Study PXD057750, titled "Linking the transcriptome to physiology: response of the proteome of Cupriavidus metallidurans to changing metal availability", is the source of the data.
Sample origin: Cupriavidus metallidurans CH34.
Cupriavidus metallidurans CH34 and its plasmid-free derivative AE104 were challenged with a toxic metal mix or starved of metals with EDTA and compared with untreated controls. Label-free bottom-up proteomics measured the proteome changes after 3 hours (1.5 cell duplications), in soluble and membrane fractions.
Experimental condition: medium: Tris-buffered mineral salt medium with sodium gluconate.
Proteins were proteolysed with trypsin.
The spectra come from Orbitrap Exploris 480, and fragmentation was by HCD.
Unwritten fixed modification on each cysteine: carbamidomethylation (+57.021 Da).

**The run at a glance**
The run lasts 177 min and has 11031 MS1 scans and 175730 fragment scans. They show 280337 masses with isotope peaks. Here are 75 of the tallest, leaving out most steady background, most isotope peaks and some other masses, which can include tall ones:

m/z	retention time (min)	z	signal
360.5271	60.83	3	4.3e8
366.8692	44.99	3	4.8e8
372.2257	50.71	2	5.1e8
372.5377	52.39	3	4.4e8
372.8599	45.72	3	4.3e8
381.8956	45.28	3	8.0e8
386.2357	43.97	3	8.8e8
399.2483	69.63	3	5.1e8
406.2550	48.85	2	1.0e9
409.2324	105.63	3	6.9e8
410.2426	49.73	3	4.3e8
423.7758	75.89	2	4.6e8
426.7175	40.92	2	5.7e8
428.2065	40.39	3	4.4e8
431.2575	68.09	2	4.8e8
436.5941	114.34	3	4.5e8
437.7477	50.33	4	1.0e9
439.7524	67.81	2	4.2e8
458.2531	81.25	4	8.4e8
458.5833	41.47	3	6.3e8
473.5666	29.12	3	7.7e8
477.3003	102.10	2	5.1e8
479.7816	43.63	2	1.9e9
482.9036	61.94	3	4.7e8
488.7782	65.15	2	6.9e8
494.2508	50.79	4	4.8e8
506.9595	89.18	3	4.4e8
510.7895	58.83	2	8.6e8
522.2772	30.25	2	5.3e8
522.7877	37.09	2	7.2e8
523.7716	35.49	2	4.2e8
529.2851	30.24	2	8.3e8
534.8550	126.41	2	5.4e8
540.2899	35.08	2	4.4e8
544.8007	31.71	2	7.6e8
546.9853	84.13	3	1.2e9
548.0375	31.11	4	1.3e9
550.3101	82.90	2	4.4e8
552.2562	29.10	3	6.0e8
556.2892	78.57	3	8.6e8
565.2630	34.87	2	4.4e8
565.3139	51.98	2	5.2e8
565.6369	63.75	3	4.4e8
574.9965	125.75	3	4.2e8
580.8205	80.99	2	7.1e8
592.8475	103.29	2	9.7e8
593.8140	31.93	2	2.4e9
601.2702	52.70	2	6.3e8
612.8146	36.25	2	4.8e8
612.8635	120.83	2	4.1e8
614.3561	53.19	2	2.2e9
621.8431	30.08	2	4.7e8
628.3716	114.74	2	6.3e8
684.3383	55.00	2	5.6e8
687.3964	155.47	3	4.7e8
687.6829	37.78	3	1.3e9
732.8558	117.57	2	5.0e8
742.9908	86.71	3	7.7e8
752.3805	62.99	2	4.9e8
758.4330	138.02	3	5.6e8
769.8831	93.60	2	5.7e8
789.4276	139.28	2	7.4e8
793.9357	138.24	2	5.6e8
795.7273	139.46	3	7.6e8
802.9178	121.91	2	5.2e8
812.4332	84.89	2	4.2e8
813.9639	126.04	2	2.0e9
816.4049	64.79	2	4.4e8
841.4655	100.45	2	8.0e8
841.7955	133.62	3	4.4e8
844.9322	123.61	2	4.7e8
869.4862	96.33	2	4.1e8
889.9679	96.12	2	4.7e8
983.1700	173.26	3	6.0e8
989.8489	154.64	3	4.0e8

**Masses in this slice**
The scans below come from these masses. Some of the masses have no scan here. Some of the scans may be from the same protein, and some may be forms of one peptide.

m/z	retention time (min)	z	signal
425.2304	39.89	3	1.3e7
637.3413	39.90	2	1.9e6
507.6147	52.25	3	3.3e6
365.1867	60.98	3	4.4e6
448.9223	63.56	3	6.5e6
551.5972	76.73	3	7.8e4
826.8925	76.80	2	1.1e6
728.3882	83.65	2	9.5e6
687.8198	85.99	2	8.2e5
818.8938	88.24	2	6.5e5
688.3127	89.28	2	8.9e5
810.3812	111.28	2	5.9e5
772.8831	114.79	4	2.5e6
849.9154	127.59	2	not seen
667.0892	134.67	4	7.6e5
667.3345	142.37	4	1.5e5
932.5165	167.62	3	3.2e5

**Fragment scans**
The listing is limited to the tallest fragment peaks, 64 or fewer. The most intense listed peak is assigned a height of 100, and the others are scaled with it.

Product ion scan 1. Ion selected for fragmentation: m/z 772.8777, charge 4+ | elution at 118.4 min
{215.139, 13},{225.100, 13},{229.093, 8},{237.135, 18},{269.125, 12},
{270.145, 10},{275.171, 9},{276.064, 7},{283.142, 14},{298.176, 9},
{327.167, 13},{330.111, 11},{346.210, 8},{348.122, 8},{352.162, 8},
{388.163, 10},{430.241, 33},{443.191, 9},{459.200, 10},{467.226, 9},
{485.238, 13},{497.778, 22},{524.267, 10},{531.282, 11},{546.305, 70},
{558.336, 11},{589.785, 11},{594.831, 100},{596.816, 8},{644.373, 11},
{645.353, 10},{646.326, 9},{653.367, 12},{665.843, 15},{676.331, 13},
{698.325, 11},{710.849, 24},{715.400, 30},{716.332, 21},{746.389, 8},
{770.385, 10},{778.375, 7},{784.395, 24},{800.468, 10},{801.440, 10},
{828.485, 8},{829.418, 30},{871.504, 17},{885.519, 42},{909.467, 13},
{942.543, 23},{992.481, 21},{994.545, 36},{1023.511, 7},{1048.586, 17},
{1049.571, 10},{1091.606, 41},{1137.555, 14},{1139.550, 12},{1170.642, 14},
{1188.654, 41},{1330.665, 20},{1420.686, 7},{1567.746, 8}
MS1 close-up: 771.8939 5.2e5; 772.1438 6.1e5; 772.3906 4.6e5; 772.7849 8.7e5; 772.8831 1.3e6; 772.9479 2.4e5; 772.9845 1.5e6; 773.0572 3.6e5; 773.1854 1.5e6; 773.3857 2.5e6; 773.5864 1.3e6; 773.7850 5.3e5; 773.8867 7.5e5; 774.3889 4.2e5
Interpretation: SHYAVTGLYFYDNQVCDIAAEIKPSAR
How sure: very high, 99%
Protein: Glucose-1-phosphate thymidylyltransferase (rfbA, Q1LJS0)
What each peak is: {"430.241": "y4", "558.336": "y5", "800.468": "y7", "871.504": "y8", "942.543": "y9", "1170.642": "y11", "1330.665": "y12", "665.843": "y12 2+", "225.100": "b2", "388.163": "b3", "459.200": "b4", "716.332": "b7", "829.418": "b8", "992.481": "b9", "1139.550": "b10", "698.325": "b7-H2O"}

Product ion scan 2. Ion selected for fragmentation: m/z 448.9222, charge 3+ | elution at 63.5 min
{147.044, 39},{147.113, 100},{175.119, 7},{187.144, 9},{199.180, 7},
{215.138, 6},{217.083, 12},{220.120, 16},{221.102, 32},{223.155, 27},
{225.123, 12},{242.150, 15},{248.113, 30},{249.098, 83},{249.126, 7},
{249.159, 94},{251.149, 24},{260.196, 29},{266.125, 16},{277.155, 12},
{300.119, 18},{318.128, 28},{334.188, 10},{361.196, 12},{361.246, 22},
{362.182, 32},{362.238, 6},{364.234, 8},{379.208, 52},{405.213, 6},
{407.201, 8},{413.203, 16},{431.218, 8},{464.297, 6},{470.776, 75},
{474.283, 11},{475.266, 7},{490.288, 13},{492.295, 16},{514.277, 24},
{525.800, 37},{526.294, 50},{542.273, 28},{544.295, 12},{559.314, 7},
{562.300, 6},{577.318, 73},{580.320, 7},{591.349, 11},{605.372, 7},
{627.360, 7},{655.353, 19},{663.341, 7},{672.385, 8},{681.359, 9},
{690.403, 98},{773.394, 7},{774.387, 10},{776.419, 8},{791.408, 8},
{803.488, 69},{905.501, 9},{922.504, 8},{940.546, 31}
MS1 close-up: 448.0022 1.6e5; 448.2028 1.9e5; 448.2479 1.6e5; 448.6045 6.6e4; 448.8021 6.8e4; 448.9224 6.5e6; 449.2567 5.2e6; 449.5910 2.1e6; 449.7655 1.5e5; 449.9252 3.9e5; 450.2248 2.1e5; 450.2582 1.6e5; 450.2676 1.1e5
Interpretation: YLQHIISETIK
How sure: very high, 99%
Protein: Glucose-1-phosphate thymidylyltransferase (rfbA, Q1LJS0)
What each peak is: {"147.113": "y1", "260.196": "y2", "361.246": "y3", "490.288": "y4", "577.318": "y5", "690.403": "y6", "803.488": "y7", "940.546": "y8", "470.776": "y8 2+", "591.349": "y10 2+", "277.155": "b2", "405.213": "b3", "542.273": "b4", "655.353": "b5", "559.314": "y5-H2O", "525.800": "y9-H2O 2+", "526.294": "y9-NH3 2+", "249.159": "a2", "514.277": "a4", "627.360": "a5", "187.144": "int TI-CO", "215.138": "int TI", "217.083": "int SE", "223.155": "int HI-CO", "242.150": "int LQ", "251.149": "int HI", "266.125": "int QH", "300.119": "int SET-H2O", "318.128": "int SET", "364.234": "int HII", "379.208": "int LQH", "492.295": "int LQHI"}

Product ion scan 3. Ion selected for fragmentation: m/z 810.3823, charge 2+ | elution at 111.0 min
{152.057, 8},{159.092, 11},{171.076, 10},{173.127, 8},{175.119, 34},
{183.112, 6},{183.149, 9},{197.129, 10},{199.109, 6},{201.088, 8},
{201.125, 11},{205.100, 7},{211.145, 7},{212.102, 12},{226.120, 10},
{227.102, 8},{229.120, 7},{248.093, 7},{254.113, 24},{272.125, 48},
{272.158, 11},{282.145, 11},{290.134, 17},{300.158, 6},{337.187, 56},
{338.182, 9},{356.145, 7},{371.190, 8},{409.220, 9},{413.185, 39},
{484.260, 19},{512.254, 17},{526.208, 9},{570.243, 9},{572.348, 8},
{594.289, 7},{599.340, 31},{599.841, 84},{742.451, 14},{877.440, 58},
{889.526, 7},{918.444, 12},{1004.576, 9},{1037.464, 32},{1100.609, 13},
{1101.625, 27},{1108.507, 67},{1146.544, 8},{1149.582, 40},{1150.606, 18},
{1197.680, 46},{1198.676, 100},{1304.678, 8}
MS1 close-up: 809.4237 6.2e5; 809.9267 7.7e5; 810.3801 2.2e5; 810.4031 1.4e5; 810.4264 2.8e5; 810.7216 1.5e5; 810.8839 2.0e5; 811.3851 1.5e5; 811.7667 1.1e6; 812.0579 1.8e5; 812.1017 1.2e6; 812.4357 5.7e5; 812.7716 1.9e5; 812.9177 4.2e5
Interpretation: [-17.0265]-QGLMVACPEEIAYR
How sure: very high, 99%
Protein: Glucose-1-phosphate thymidylyltransferase (rfbA, Q1LJS0)
What each peak is: {"175.119": "y1", "338.182": "y2", "409.220": "y3", "877.440": "y7", "1037.464": "y8", "1108.507": "y9", "282.145": "b3", "413.185": "b4", "512.254": "b5", "484.260": "a5", "356.145": "int PEE"}
Probably mixed in: STTMPPNFGLGQVLR/2 at m/z 809.43, with b3 290.134, y5 572.348, y8 889.526, y11 1197.680

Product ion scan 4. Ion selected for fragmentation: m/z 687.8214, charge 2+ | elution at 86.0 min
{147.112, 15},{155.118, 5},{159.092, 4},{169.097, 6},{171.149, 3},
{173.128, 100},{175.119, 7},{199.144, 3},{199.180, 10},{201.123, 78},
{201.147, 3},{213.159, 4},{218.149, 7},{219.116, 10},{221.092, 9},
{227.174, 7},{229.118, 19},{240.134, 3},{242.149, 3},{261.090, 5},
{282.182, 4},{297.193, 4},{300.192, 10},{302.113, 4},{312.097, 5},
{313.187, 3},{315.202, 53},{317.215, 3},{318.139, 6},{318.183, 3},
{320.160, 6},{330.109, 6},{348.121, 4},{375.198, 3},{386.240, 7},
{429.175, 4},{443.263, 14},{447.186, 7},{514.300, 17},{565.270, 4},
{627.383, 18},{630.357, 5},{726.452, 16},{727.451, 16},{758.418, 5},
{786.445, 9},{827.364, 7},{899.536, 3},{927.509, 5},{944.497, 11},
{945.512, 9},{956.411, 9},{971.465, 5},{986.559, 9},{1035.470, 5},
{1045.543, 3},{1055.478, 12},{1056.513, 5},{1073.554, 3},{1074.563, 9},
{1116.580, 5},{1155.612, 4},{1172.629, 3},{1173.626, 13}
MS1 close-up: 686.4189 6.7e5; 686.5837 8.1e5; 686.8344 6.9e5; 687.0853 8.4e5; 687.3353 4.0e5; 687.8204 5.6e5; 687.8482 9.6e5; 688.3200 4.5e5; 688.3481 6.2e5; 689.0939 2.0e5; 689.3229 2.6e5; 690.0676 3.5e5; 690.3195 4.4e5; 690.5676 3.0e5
Interpretation: YGVVEFDENFR
How sure: high, 90%
Protein: Glucose-1-phosphate thymidylyltransferase (rfbA, Q1LJS0)
What each peak is: {"175.119": "y1", "565.270": "y4", "827.364": "y6", "956.411": "y7", "1055.478": "y8", "221.092": "b2", "320.160": "b3"}

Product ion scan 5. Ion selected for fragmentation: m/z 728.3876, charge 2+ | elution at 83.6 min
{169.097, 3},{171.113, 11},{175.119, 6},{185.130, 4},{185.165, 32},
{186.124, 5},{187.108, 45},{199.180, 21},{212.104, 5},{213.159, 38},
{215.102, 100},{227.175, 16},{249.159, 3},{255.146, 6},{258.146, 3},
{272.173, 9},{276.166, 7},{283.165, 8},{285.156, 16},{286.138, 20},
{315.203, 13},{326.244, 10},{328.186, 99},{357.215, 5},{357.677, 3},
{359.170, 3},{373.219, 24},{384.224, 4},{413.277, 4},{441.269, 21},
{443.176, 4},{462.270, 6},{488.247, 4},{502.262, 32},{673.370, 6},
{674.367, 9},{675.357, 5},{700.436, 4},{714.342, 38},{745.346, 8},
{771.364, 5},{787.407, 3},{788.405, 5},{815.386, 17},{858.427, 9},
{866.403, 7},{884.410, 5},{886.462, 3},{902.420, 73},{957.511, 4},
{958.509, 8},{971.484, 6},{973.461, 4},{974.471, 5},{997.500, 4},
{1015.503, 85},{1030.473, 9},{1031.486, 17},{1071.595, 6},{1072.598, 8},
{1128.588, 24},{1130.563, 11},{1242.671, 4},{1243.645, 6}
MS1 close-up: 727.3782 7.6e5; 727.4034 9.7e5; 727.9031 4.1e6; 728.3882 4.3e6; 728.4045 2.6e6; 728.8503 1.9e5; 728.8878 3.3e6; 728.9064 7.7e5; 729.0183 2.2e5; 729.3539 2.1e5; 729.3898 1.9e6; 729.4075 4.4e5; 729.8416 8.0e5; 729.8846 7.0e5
Interpretation: DVLIISTPEDTPR
How sure: very high, 99%
Protein: Glucose-1-phosphate thymidylyltransferase (rfbA, Q1LJS0)
What each peak is: {"175.119": "y1", "272.173": "y2", "373.219": "y3", "488.247": "y4", "714.342": "y6", "357.677": "y6 2+", "815.386": "y7", "902.420": "y8", "1015.503": "y9", "1128.588": "y10", "215.102": "b2", "328.186": "b3", "441.269": "b4", "255.146": "y2-NH3", "884.410": "y8-H2O", "997.500": "y9-H2O", "187.108": "a2", "413.277": "a4", "185.165": "int VL-CO", "199.180": "int LI-CO", "213.159": "int VL", "227.175": "int LI", "286.138": "int STP", "326.244": "int VLI", "443.176": "int TPED"}

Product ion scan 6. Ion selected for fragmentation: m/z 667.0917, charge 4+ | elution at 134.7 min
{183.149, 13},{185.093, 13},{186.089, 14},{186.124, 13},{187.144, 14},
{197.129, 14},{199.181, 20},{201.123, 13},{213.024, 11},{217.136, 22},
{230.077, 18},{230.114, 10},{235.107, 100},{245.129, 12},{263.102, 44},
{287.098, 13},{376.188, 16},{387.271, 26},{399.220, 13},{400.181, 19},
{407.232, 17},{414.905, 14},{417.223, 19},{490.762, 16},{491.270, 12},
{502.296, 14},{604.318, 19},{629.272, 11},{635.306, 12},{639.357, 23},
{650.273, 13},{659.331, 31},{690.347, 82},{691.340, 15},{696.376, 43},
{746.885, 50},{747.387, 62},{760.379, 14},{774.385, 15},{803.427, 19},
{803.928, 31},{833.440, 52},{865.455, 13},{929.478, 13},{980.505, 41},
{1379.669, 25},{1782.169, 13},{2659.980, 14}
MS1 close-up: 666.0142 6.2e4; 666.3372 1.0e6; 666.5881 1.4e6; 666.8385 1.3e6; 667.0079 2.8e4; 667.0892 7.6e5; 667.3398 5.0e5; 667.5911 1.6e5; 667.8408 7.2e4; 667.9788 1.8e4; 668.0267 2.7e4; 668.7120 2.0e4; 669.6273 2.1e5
Interpretation: DFIGNDPSTLILGDNIFHGHDLVR
How sure: very high, 99%
Protein: Glucose-1-phosphate thymidylyltransferase (rfbA, Q1LJS0)
What each peak is: {"387.271": "y3", "502.296": "y4", "639.357": "y5", "696.376": "y6", "833.440": "y7", "417.223": "y7 2+", "980.505": "y8", "490.762": "y8 2+", "604.318": "y10 2+", "1379.669": "y12", "690.347": "y12 2+", "746.885": "y13 2+", "803.427": "y14 2+", "263.102": "b2", "376.188": "b3", "235.107": "a2", "185.093": "int PS", "230.077": "int ND", "287.098": "int GND", "399.220": "int PSTL", "400.181": "int IGND", "747.387": "y13 2+ isotope", "803.928": "y14 2+ isotope"}

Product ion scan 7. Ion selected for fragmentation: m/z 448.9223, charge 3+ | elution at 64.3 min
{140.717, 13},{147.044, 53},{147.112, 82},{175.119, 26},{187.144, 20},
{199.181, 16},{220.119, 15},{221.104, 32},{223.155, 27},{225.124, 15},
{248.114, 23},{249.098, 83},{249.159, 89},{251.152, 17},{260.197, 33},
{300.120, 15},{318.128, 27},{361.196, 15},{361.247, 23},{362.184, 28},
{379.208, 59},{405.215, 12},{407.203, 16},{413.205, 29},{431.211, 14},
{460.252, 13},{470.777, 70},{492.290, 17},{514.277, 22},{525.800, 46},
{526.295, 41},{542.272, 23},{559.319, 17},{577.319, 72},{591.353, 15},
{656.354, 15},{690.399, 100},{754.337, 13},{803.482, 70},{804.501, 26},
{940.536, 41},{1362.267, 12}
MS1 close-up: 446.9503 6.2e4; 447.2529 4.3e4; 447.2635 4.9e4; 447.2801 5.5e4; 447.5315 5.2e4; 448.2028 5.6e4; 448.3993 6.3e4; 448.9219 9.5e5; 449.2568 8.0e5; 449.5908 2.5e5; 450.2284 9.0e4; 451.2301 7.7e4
The same precursor as scan 2. The peaks in common include scan 2's y2, y3, y5, y6, y7, y8, y8 2+ and y10 2+.
Interpretation: YLQHIISETIK
How sure: very high, 99%
Protein: Glucose-1-phosphate thymidylyltransferase (rfbA, Q1LJS0)
What each peak is: {"147.112": "y1", "260.197": "y2", "361.247": "y3", "577.319": "y5", "690.399": "y6", "803.482": "y7", "940.536": "y8", "470.777": "y8 2+", "591.353": "y10 2+", "405.215": "b3", "542.272": "b4", "559.319": "y5-H2O", "525.800": "y9-H2O 2+", "526.295": "y9-NH3 2+", "249.159": "a2", "514.277": "a4", "223.155": "int HI-CO", "251.152": "int HI", "300.120": "int SET-H2O", "318.128": "int SET", "379.208": "int LQH", "431.211": "int ISET", "492.290": "int LQHI"}

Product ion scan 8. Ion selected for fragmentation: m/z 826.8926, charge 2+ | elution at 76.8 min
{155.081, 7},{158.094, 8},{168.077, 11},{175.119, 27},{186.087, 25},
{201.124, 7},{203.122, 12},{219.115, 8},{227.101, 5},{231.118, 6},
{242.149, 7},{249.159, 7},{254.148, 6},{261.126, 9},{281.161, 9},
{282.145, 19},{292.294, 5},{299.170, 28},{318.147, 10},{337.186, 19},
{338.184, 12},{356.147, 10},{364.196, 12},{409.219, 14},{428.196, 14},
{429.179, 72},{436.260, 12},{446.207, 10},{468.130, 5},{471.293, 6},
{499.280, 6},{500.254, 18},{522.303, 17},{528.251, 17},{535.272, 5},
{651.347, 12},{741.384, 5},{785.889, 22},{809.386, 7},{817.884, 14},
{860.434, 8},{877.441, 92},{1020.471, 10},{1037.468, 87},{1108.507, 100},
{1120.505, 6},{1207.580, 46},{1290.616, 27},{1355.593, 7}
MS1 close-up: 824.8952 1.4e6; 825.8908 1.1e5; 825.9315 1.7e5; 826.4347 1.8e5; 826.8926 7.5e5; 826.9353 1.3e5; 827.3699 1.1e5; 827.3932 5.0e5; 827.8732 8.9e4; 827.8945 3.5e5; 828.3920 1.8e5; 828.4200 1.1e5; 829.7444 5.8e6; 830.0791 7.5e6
Compared with scan 3, the neutral mass is about 33.02 Da heavier. Recurring here: scan 3's y1, y2, y3, y7, y8 and y9. Shifted by that mass: that scan's b4 to 446.207.
Interpretation: QGLM[+15.9949]VACPEEIAYR
How sure: very high, 99%
Protein: Glucose-1-phosphate thymidylyltransferase (rfbA, Q1LJS0)
What each peak is: {"175.119": "y1", "338.184": "y2", "409.219": "y3", "522.303": "y4", "651.347": "y5", "877.441": "y7", "1037.468": "y8", "1108.507": "y9", "1207.580": "y10", "186.087": "b2", "299.170": "b3", "446.207": "b4", "1290.616": "y11-CH4SO", "168.077": "b2-H2O", "281.161": "b3-H2O", "282.145": "b3-NH3", "428.196": "b4-H2O", "429.179": "b4-NH3", "528.251": "b5-NH3", "158.094": "a2", "817.884": "precursor-H2O 2+", "227.101": "int PE", "261.126": "int LM[+15.9949]", "318.147": "int GLM[+15.9949]", "356.147": "int PEE"}

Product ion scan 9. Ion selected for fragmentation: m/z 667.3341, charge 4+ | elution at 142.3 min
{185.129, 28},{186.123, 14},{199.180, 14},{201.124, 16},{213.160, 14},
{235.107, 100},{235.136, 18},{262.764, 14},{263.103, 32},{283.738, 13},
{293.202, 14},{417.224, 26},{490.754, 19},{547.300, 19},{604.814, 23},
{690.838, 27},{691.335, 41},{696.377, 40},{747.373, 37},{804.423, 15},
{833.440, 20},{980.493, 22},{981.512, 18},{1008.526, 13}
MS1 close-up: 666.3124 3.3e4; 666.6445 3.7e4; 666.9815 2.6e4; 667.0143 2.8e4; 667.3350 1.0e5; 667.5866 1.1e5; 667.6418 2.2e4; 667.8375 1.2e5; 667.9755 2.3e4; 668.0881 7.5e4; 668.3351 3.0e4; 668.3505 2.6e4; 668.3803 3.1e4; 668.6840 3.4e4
Against scan 6, the neutral mass is about 0.97 Da heavier. Recurring here: that scan's b2, y6, y7, y7 2+, y8 and y8 2+. Moved by the same mass, divided by the ion's charge: that scan's y10 2+ to 604.814, y12 2+ to 690.838, y13 2+ to 747.373.
Interpretation: DFIGNDPSTLILGDN[+0.9840]IFHGHDLVR
How sure: high, 90%
Protein: Glucose-1-phosphate thymidylyltransferase (rfbA, Q1LJS0)
What each peak is: {"696.377": "y6", "833.440": "y7", "417.224": "y7 2+", "980.493": "y8", "490.754": "y8 2+", "547.300": "y9 2+", "604.814": "y10 2+", "690.838": "y12 2+", "747.373": "y13 2+", "263.103": "b2", "235.107": "a2", "213.160": "int LV", "691.335": "y12 2+ isotope"}

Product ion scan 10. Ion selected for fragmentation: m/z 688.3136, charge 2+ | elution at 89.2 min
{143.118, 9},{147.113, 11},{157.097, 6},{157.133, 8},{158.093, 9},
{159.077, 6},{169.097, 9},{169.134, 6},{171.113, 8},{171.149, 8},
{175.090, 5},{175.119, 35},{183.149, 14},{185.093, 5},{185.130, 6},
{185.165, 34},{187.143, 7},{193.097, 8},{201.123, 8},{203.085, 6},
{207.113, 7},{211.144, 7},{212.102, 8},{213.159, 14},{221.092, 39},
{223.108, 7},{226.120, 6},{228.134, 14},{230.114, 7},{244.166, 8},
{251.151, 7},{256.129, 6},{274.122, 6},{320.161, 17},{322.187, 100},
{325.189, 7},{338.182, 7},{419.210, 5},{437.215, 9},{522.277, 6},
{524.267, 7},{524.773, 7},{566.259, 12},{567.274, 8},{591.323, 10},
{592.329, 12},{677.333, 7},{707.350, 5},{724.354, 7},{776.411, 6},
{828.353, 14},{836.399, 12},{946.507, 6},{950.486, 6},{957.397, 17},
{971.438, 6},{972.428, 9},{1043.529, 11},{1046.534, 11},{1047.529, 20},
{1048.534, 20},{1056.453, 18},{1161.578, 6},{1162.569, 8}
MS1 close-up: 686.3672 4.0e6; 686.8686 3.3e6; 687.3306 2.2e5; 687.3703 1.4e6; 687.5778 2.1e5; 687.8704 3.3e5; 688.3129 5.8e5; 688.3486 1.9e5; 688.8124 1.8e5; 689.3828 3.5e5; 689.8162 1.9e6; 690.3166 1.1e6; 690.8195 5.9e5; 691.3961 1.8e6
Against scan 4, this peptide measures about 0.98 Da heavier. Shared peaks include scan 4's b2, b3 and y1. Shifted by that mass: that scan's y4 to 566.259, y6 to 828.353, y7 to 957.397.
Interpretation: YGVVEFDEN[+0.9840]FR
How sure: very high, 99%
Protein: Glucose-1-phosphate thymidylyltransferase (rfbA, Q1LJS0)
What each peak is: {"175.119": "y1", "322.187": "y2", "437.215": "y3", "566.259": "y4", "828.353": "y6", "957.397": "y7", "221.092": "b2", "320.161": "b3", "158.093": "y1-NH3", "203.085": "b2-H2O", "677.333": "b6-H2O", "193.097": "a2"}

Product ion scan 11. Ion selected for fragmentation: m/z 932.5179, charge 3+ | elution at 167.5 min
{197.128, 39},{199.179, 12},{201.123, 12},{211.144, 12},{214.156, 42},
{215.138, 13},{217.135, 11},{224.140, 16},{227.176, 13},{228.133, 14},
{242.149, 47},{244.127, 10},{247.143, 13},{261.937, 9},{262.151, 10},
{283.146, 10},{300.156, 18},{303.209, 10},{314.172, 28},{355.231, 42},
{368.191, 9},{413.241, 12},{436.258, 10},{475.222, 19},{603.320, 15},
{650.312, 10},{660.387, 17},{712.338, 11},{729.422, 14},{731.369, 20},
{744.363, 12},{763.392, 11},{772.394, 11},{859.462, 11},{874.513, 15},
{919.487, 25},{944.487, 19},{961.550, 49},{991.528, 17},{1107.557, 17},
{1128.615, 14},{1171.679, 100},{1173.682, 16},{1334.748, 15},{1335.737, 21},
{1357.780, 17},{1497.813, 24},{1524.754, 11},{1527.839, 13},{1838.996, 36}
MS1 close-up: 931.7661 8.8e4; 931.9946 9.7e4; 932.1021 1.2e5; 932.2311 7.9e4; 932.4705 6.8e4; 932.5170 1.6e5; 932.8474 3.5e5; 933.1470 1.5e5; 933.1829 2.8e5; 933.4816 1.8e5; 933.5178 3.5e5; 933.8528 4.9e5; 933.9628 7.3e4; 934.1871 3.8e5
Interpretation: QLLPVYDKPMIYYPLSTLMLAGIR
How sure: high, 90%
Protein: Glucose-1-phosphate thymidylyltransferase (rfbA, Q1LJS0)
What each peak is: {"660.387": "y6", "874.513": "y8", "961.550": "y9", "1171.679": "y11", "1334.748": "y12", "1497.813": "y13", "1838.996": "y16", "242.149": "b2", "355.231": "b3", "224.140": "b2-H2O", "214.156": "a2", "197.128": "int PV", "199.179": "int LL-CO", "201.123": "int LS", "211.144": "int LP", "215.138": "int TL", "227.176": "int LL", "244.127": "int DK"}

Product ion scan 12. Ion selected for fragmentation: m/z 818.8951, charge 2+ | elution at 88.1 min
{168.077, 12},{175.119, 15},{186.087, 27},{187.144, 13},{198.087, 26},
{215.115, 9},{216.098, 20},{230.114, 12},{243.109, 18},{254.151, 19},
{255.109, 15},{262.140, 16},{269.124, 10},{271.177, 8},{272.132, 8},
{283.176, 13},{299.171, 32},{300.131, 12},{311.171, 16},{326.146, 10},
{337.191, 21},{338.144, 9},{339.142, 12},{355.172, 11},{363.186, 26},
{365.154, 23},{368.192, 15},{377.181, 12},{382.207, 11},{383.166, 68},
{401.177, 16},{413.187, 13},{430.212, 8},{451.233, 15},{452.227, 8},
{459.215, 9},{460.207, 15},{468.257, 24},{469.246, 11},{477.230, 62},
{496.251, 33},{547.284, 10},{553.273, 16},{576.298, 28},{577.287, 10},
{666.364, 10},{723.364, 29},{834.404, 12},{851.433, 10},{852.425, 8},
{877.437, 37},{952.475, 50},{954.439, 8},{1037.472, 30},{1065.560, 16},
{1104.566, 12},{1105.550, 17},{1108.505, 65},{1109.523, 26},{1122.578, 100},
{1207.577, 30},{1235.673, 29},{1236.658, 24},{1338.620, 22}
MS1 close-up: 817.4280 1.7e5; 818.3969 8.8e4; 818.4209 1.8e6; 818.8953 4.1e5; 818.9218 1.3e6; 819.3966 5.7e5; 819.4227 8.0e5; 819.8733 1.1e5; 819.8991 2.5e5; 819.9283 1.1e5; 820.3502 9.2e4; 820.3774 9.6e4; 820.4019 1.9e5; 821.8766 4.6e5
Compared with scan 8, this peptide measures about 16.00 Da lighter. Shared peaks include scan 8's b2, b3, y1, y7, y8, y9 and y10. Moved by the same mass: that scan's b4 to 430.212.
Interpretation: QGLMVACPEEIAYR
How sure: very high, 99%
Protein: Glucose-1-phosphate thymidylyltransferase (rfbA, Q1LJS0)
What each peak is: {"175.119": "y1", "877.437": "y7", "1037.472": "y8", "1108.505": "y9", "1207.577": "y10", "1338.620": "y11", "186.087": "b2", "299.171": "b3", "430.212": "b4", "168.077": "b2-H2O", "413.187": "b4-NH3", "271.177": "a3"}
Probably mixed in: GGAGGTIGLTQFVNTDK/2 at m/z 818.42, with b4 243.109, y2 262.140, b5 300.131, y3 363.186, b6 401.177, y4 477.230, y5 576.298, y6 723.364, y8 952.475, y9 1065.560, y10 1122.578

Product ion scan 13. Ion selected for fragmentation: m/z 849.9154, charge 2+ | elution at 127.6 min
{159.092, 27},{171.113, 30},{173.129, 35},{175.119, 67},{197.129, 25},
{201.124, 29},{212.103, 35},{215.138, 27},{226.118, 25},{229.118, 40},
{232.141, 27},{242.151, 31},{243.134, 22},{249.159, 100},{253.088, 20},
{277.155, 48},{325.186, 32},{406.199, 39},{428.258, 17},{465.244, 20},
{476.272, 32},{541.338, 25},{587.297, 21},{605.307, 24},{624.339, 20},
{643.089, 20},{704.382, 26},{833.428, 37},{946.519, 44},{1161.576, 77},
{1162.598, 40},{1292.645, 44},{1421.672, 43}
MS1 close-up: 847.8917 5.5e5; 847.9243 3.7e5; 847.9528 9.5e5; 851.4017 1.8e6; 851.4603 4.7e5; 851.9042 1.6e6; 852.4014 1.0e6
Interpretation: YLEMSQLEVEIMGR at M+1
How sure: very high, 99%
Protein: Glucose-1-phosphate thymidylyltransferase (rfbA, Q1LJS0)
What each peak is: {"175.119": "y1", "232.141": "y2", "476.272": "y4", "605.307": "y5", "704.382": "y6", "833.428": "y7", "946.519": "y8", "1161.576": "y10", "1292.645": "y11", "1421.672": "y12", "277.155": "b2", "406.199": "b3", "587.297": "y5-H2O", "465.244": "y8-NH3 2+", "249.159": "a2", "201.124": "int EV-CO", "215.138": "int LE-CO", "229.118": "int EV", "242.151": "int QL", "243.134": "int LE"}

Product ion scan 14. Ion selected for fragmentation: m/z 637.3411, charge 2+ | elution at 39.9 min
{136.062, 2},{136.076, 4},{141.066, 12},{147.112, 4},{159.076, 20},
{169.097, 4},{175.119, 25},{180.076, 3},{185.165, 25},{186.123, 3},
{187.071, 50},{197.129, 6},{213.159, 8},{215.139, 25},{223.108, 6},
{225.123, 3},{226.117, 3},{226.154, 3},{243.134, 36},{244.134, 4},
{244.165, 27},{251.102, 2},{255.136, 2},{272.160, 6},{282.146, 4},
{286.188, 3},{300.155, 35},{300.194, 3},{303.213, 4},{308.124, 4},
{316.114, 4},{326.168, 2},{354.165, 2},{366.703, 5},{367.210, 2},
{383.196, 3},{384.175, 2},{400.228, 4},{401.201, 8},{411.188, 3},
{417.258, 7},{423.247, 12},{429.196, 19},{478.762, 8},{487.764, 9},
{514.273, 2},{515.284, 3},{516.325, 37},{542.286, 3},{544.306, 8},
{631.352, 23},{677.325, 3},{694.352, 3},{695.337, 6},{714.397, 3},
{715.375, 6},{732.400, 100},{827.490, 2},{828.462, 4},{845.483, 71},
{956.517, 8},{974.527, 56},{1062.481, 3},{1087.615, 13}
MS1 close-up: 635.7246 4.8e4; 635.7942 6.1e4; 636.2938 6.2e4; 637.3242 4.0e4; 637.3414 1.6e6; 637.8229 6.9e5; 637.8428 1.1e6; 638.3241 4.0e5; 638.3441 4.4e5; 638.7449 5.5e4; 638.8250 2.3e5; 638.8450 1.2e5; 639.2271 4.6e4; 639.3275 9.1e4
Interpretation: GELEITDVNKR
How sure: very high, 99%
Protein: Glucose-1-phosphate thymidylyltransferase (rfbA, Q1LJS0)
What each peak is: {"175.119": "y1", "303.213": "y2", "417.258": "y3", "516.325": "y4", "631.352": "y5", "732.400": "y6", "366.703": "y6 2+", "845.483": "y7", "423.247": "y7 2+", "974.527": "y8", "487.764": "y8 2+", "1087.615": "y9", "544.306": "y9 2+", "187.071": "b2", "300.155": "b3", "429.196": "b4", "542.286": "b5", "286.188": "y2-NH3", "400.228": "y3-NH3", "715.375": "y6-NH3", "828.462": "y7-NH3", "956.517": "y8-H2O", "478.762": "y8-H2O 2+", "282.146": "b3-H2O", "411.188": "b4-H2O", "159.076": "a2", "272.160": "a3", "401.201": "a4", "197.129": "int IT-H2O", "215.139": "int IT", "225.123": "int EL-H2O", "243.134": "int EL"}

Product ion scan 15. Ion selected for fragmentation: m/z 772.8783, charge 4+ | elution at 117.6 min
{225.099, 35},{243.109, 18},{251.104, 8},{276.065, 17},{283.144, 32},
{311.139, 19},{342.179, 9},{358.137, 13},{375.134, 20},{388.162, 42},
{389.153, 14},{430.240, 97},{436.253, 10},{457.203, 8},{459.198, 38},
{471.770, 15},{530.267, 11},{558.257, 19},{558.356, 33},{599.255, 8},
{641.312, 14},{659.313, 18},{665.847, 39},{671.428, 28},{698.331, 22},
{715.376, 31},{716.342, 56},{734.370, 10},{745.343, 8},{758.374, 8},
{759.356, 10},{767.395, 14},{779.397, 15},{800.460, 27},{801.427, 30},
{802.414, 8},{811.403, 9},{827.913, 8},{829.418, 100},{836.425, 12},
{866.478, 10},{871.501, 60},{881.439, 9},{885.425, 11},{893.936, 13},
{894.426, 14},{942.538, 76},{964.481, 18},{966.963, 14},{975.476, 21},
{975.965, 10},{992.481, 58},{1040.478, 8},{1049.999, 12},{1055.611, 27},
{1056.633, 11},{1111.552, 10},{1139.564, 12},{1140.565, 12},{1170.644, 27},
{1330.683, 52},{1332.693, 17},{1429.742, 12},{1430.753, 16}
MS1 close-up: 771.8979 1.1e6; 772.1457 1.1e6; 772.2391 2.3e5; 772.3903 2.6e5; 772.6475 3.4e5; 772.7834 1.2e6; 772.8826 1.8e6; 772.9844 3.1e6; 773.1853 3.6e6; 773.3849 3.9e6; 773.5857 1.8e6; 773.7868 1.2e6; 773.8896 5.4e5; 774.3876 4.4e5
The same precursor as scan 1. The peaks in common include scan 1's b10, y4, y7, y8, y9, y11, y12 and y12 2+.
Interpretation: SHYAVTGLYFYDNQVCDIAAEIKPSAR
How sure: very high, 99%
Protein: Glucose-1-phosphate thymidylyltransferase (rfbA, Q1LJS0)
What each peak is: {"430.240": "y4", "671.428": "y6", "800.460": "y7", "871.501": "y8", "436.253": "y8 2+", "942.538": "y9", "471.770": "y9 2+", "1055.611": "y10", "1170.644": "y11", "1330.683": "y12", "665.847": "y12 2+", "1429.742": "y13", "715.376": "y13 2+", "779.397": "y14 2+", "836.425": "y15 2+", "893.936": "y16 2+", "975.476": "y17 2+", "225.099": "b2", "388.162": "b3", "459.198": "b4", "558.257": "b5", "659.313": "b6", "716.342": "b7", "829.418": "b8", "992.481": "b9", "1139.564": "b10", "827.913": "y15-NH3 2+", "885.425": "y16-NH3 2+", "966.963": "y17-NH3 2+", "1040.478": "y18-NH3 2+", "641.312": "b6-H2O", "698.331": "b7-H2O", "811.403": "b8-H2O", "801.427": "a8", "964.481": "a9", "1111.552": "a10", "243.109": "int NQ", "276.065": "int CD", "283.144": "int YF-CO", "311.139": "int YF", "342.179": "int NQV", "358.137": "int DNQ", "375.134": "int VCD", "457.203": "int DNQV", "1140.565": "b10 isotope", "1430.753": "y13 isotope"}

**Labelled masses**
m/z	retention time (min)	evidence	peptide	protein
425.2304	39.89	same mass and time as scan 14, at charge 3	GELEITDVNKR	rfbA
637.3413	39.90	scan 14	GELEITDVNKR	rfbA
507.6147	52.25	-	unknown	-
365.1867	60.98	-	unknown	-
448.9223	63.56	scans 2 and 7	YLQHIISETIK	rfbA
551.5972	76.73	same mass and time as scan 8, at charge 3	QGLM[+15.9949]VACPEEIAYR	rfbA
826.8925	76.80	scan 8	QGLM[+15.9949]VACPEEIAYR	rfbA
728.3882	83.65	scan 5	DVLIISTPEDTPR	rfbA
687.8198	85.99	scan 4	YGVVEFDENFR	rfbA
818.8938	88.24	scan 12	QGLMVACPEEIAYR	rfbA
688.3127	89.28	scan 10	YGVVEFDEN[+0.9840]FR	rfbA
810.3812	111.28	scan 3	[-17.0265]-QGLMVACPEEIAYR	rfbA
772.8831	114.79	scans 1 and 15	SHYAVTGLYFYDNQVCDIAAEIKPSAR	rfbA
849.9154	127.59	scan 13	YLEMSQLEVEIMGR at M+1	rfbA
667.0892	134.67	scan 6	DFIGNDPSTLILGDNIFHGHDLVR	rfbA
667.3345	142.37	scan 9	DFIGNDPSTLILGDN[+0.9840]IFHGHDLVR	rfbA
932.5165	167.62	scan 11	QLLPVYDKPMIYYPLSTLMLAGIR	rfbA

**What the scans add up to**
- Scans 1, 2, 3, 4, 5, 6, 7, 8, 9, 10, 11, 12, 13, 14 and 15: 9 peptides of Glucose-1-phosphate thymidylyltransferase (rfbA, Q1LJS0). These scans cover residues 25-61, 96-119, 144-154, 167-218, 245-258 and 282-292 of its 292 residues.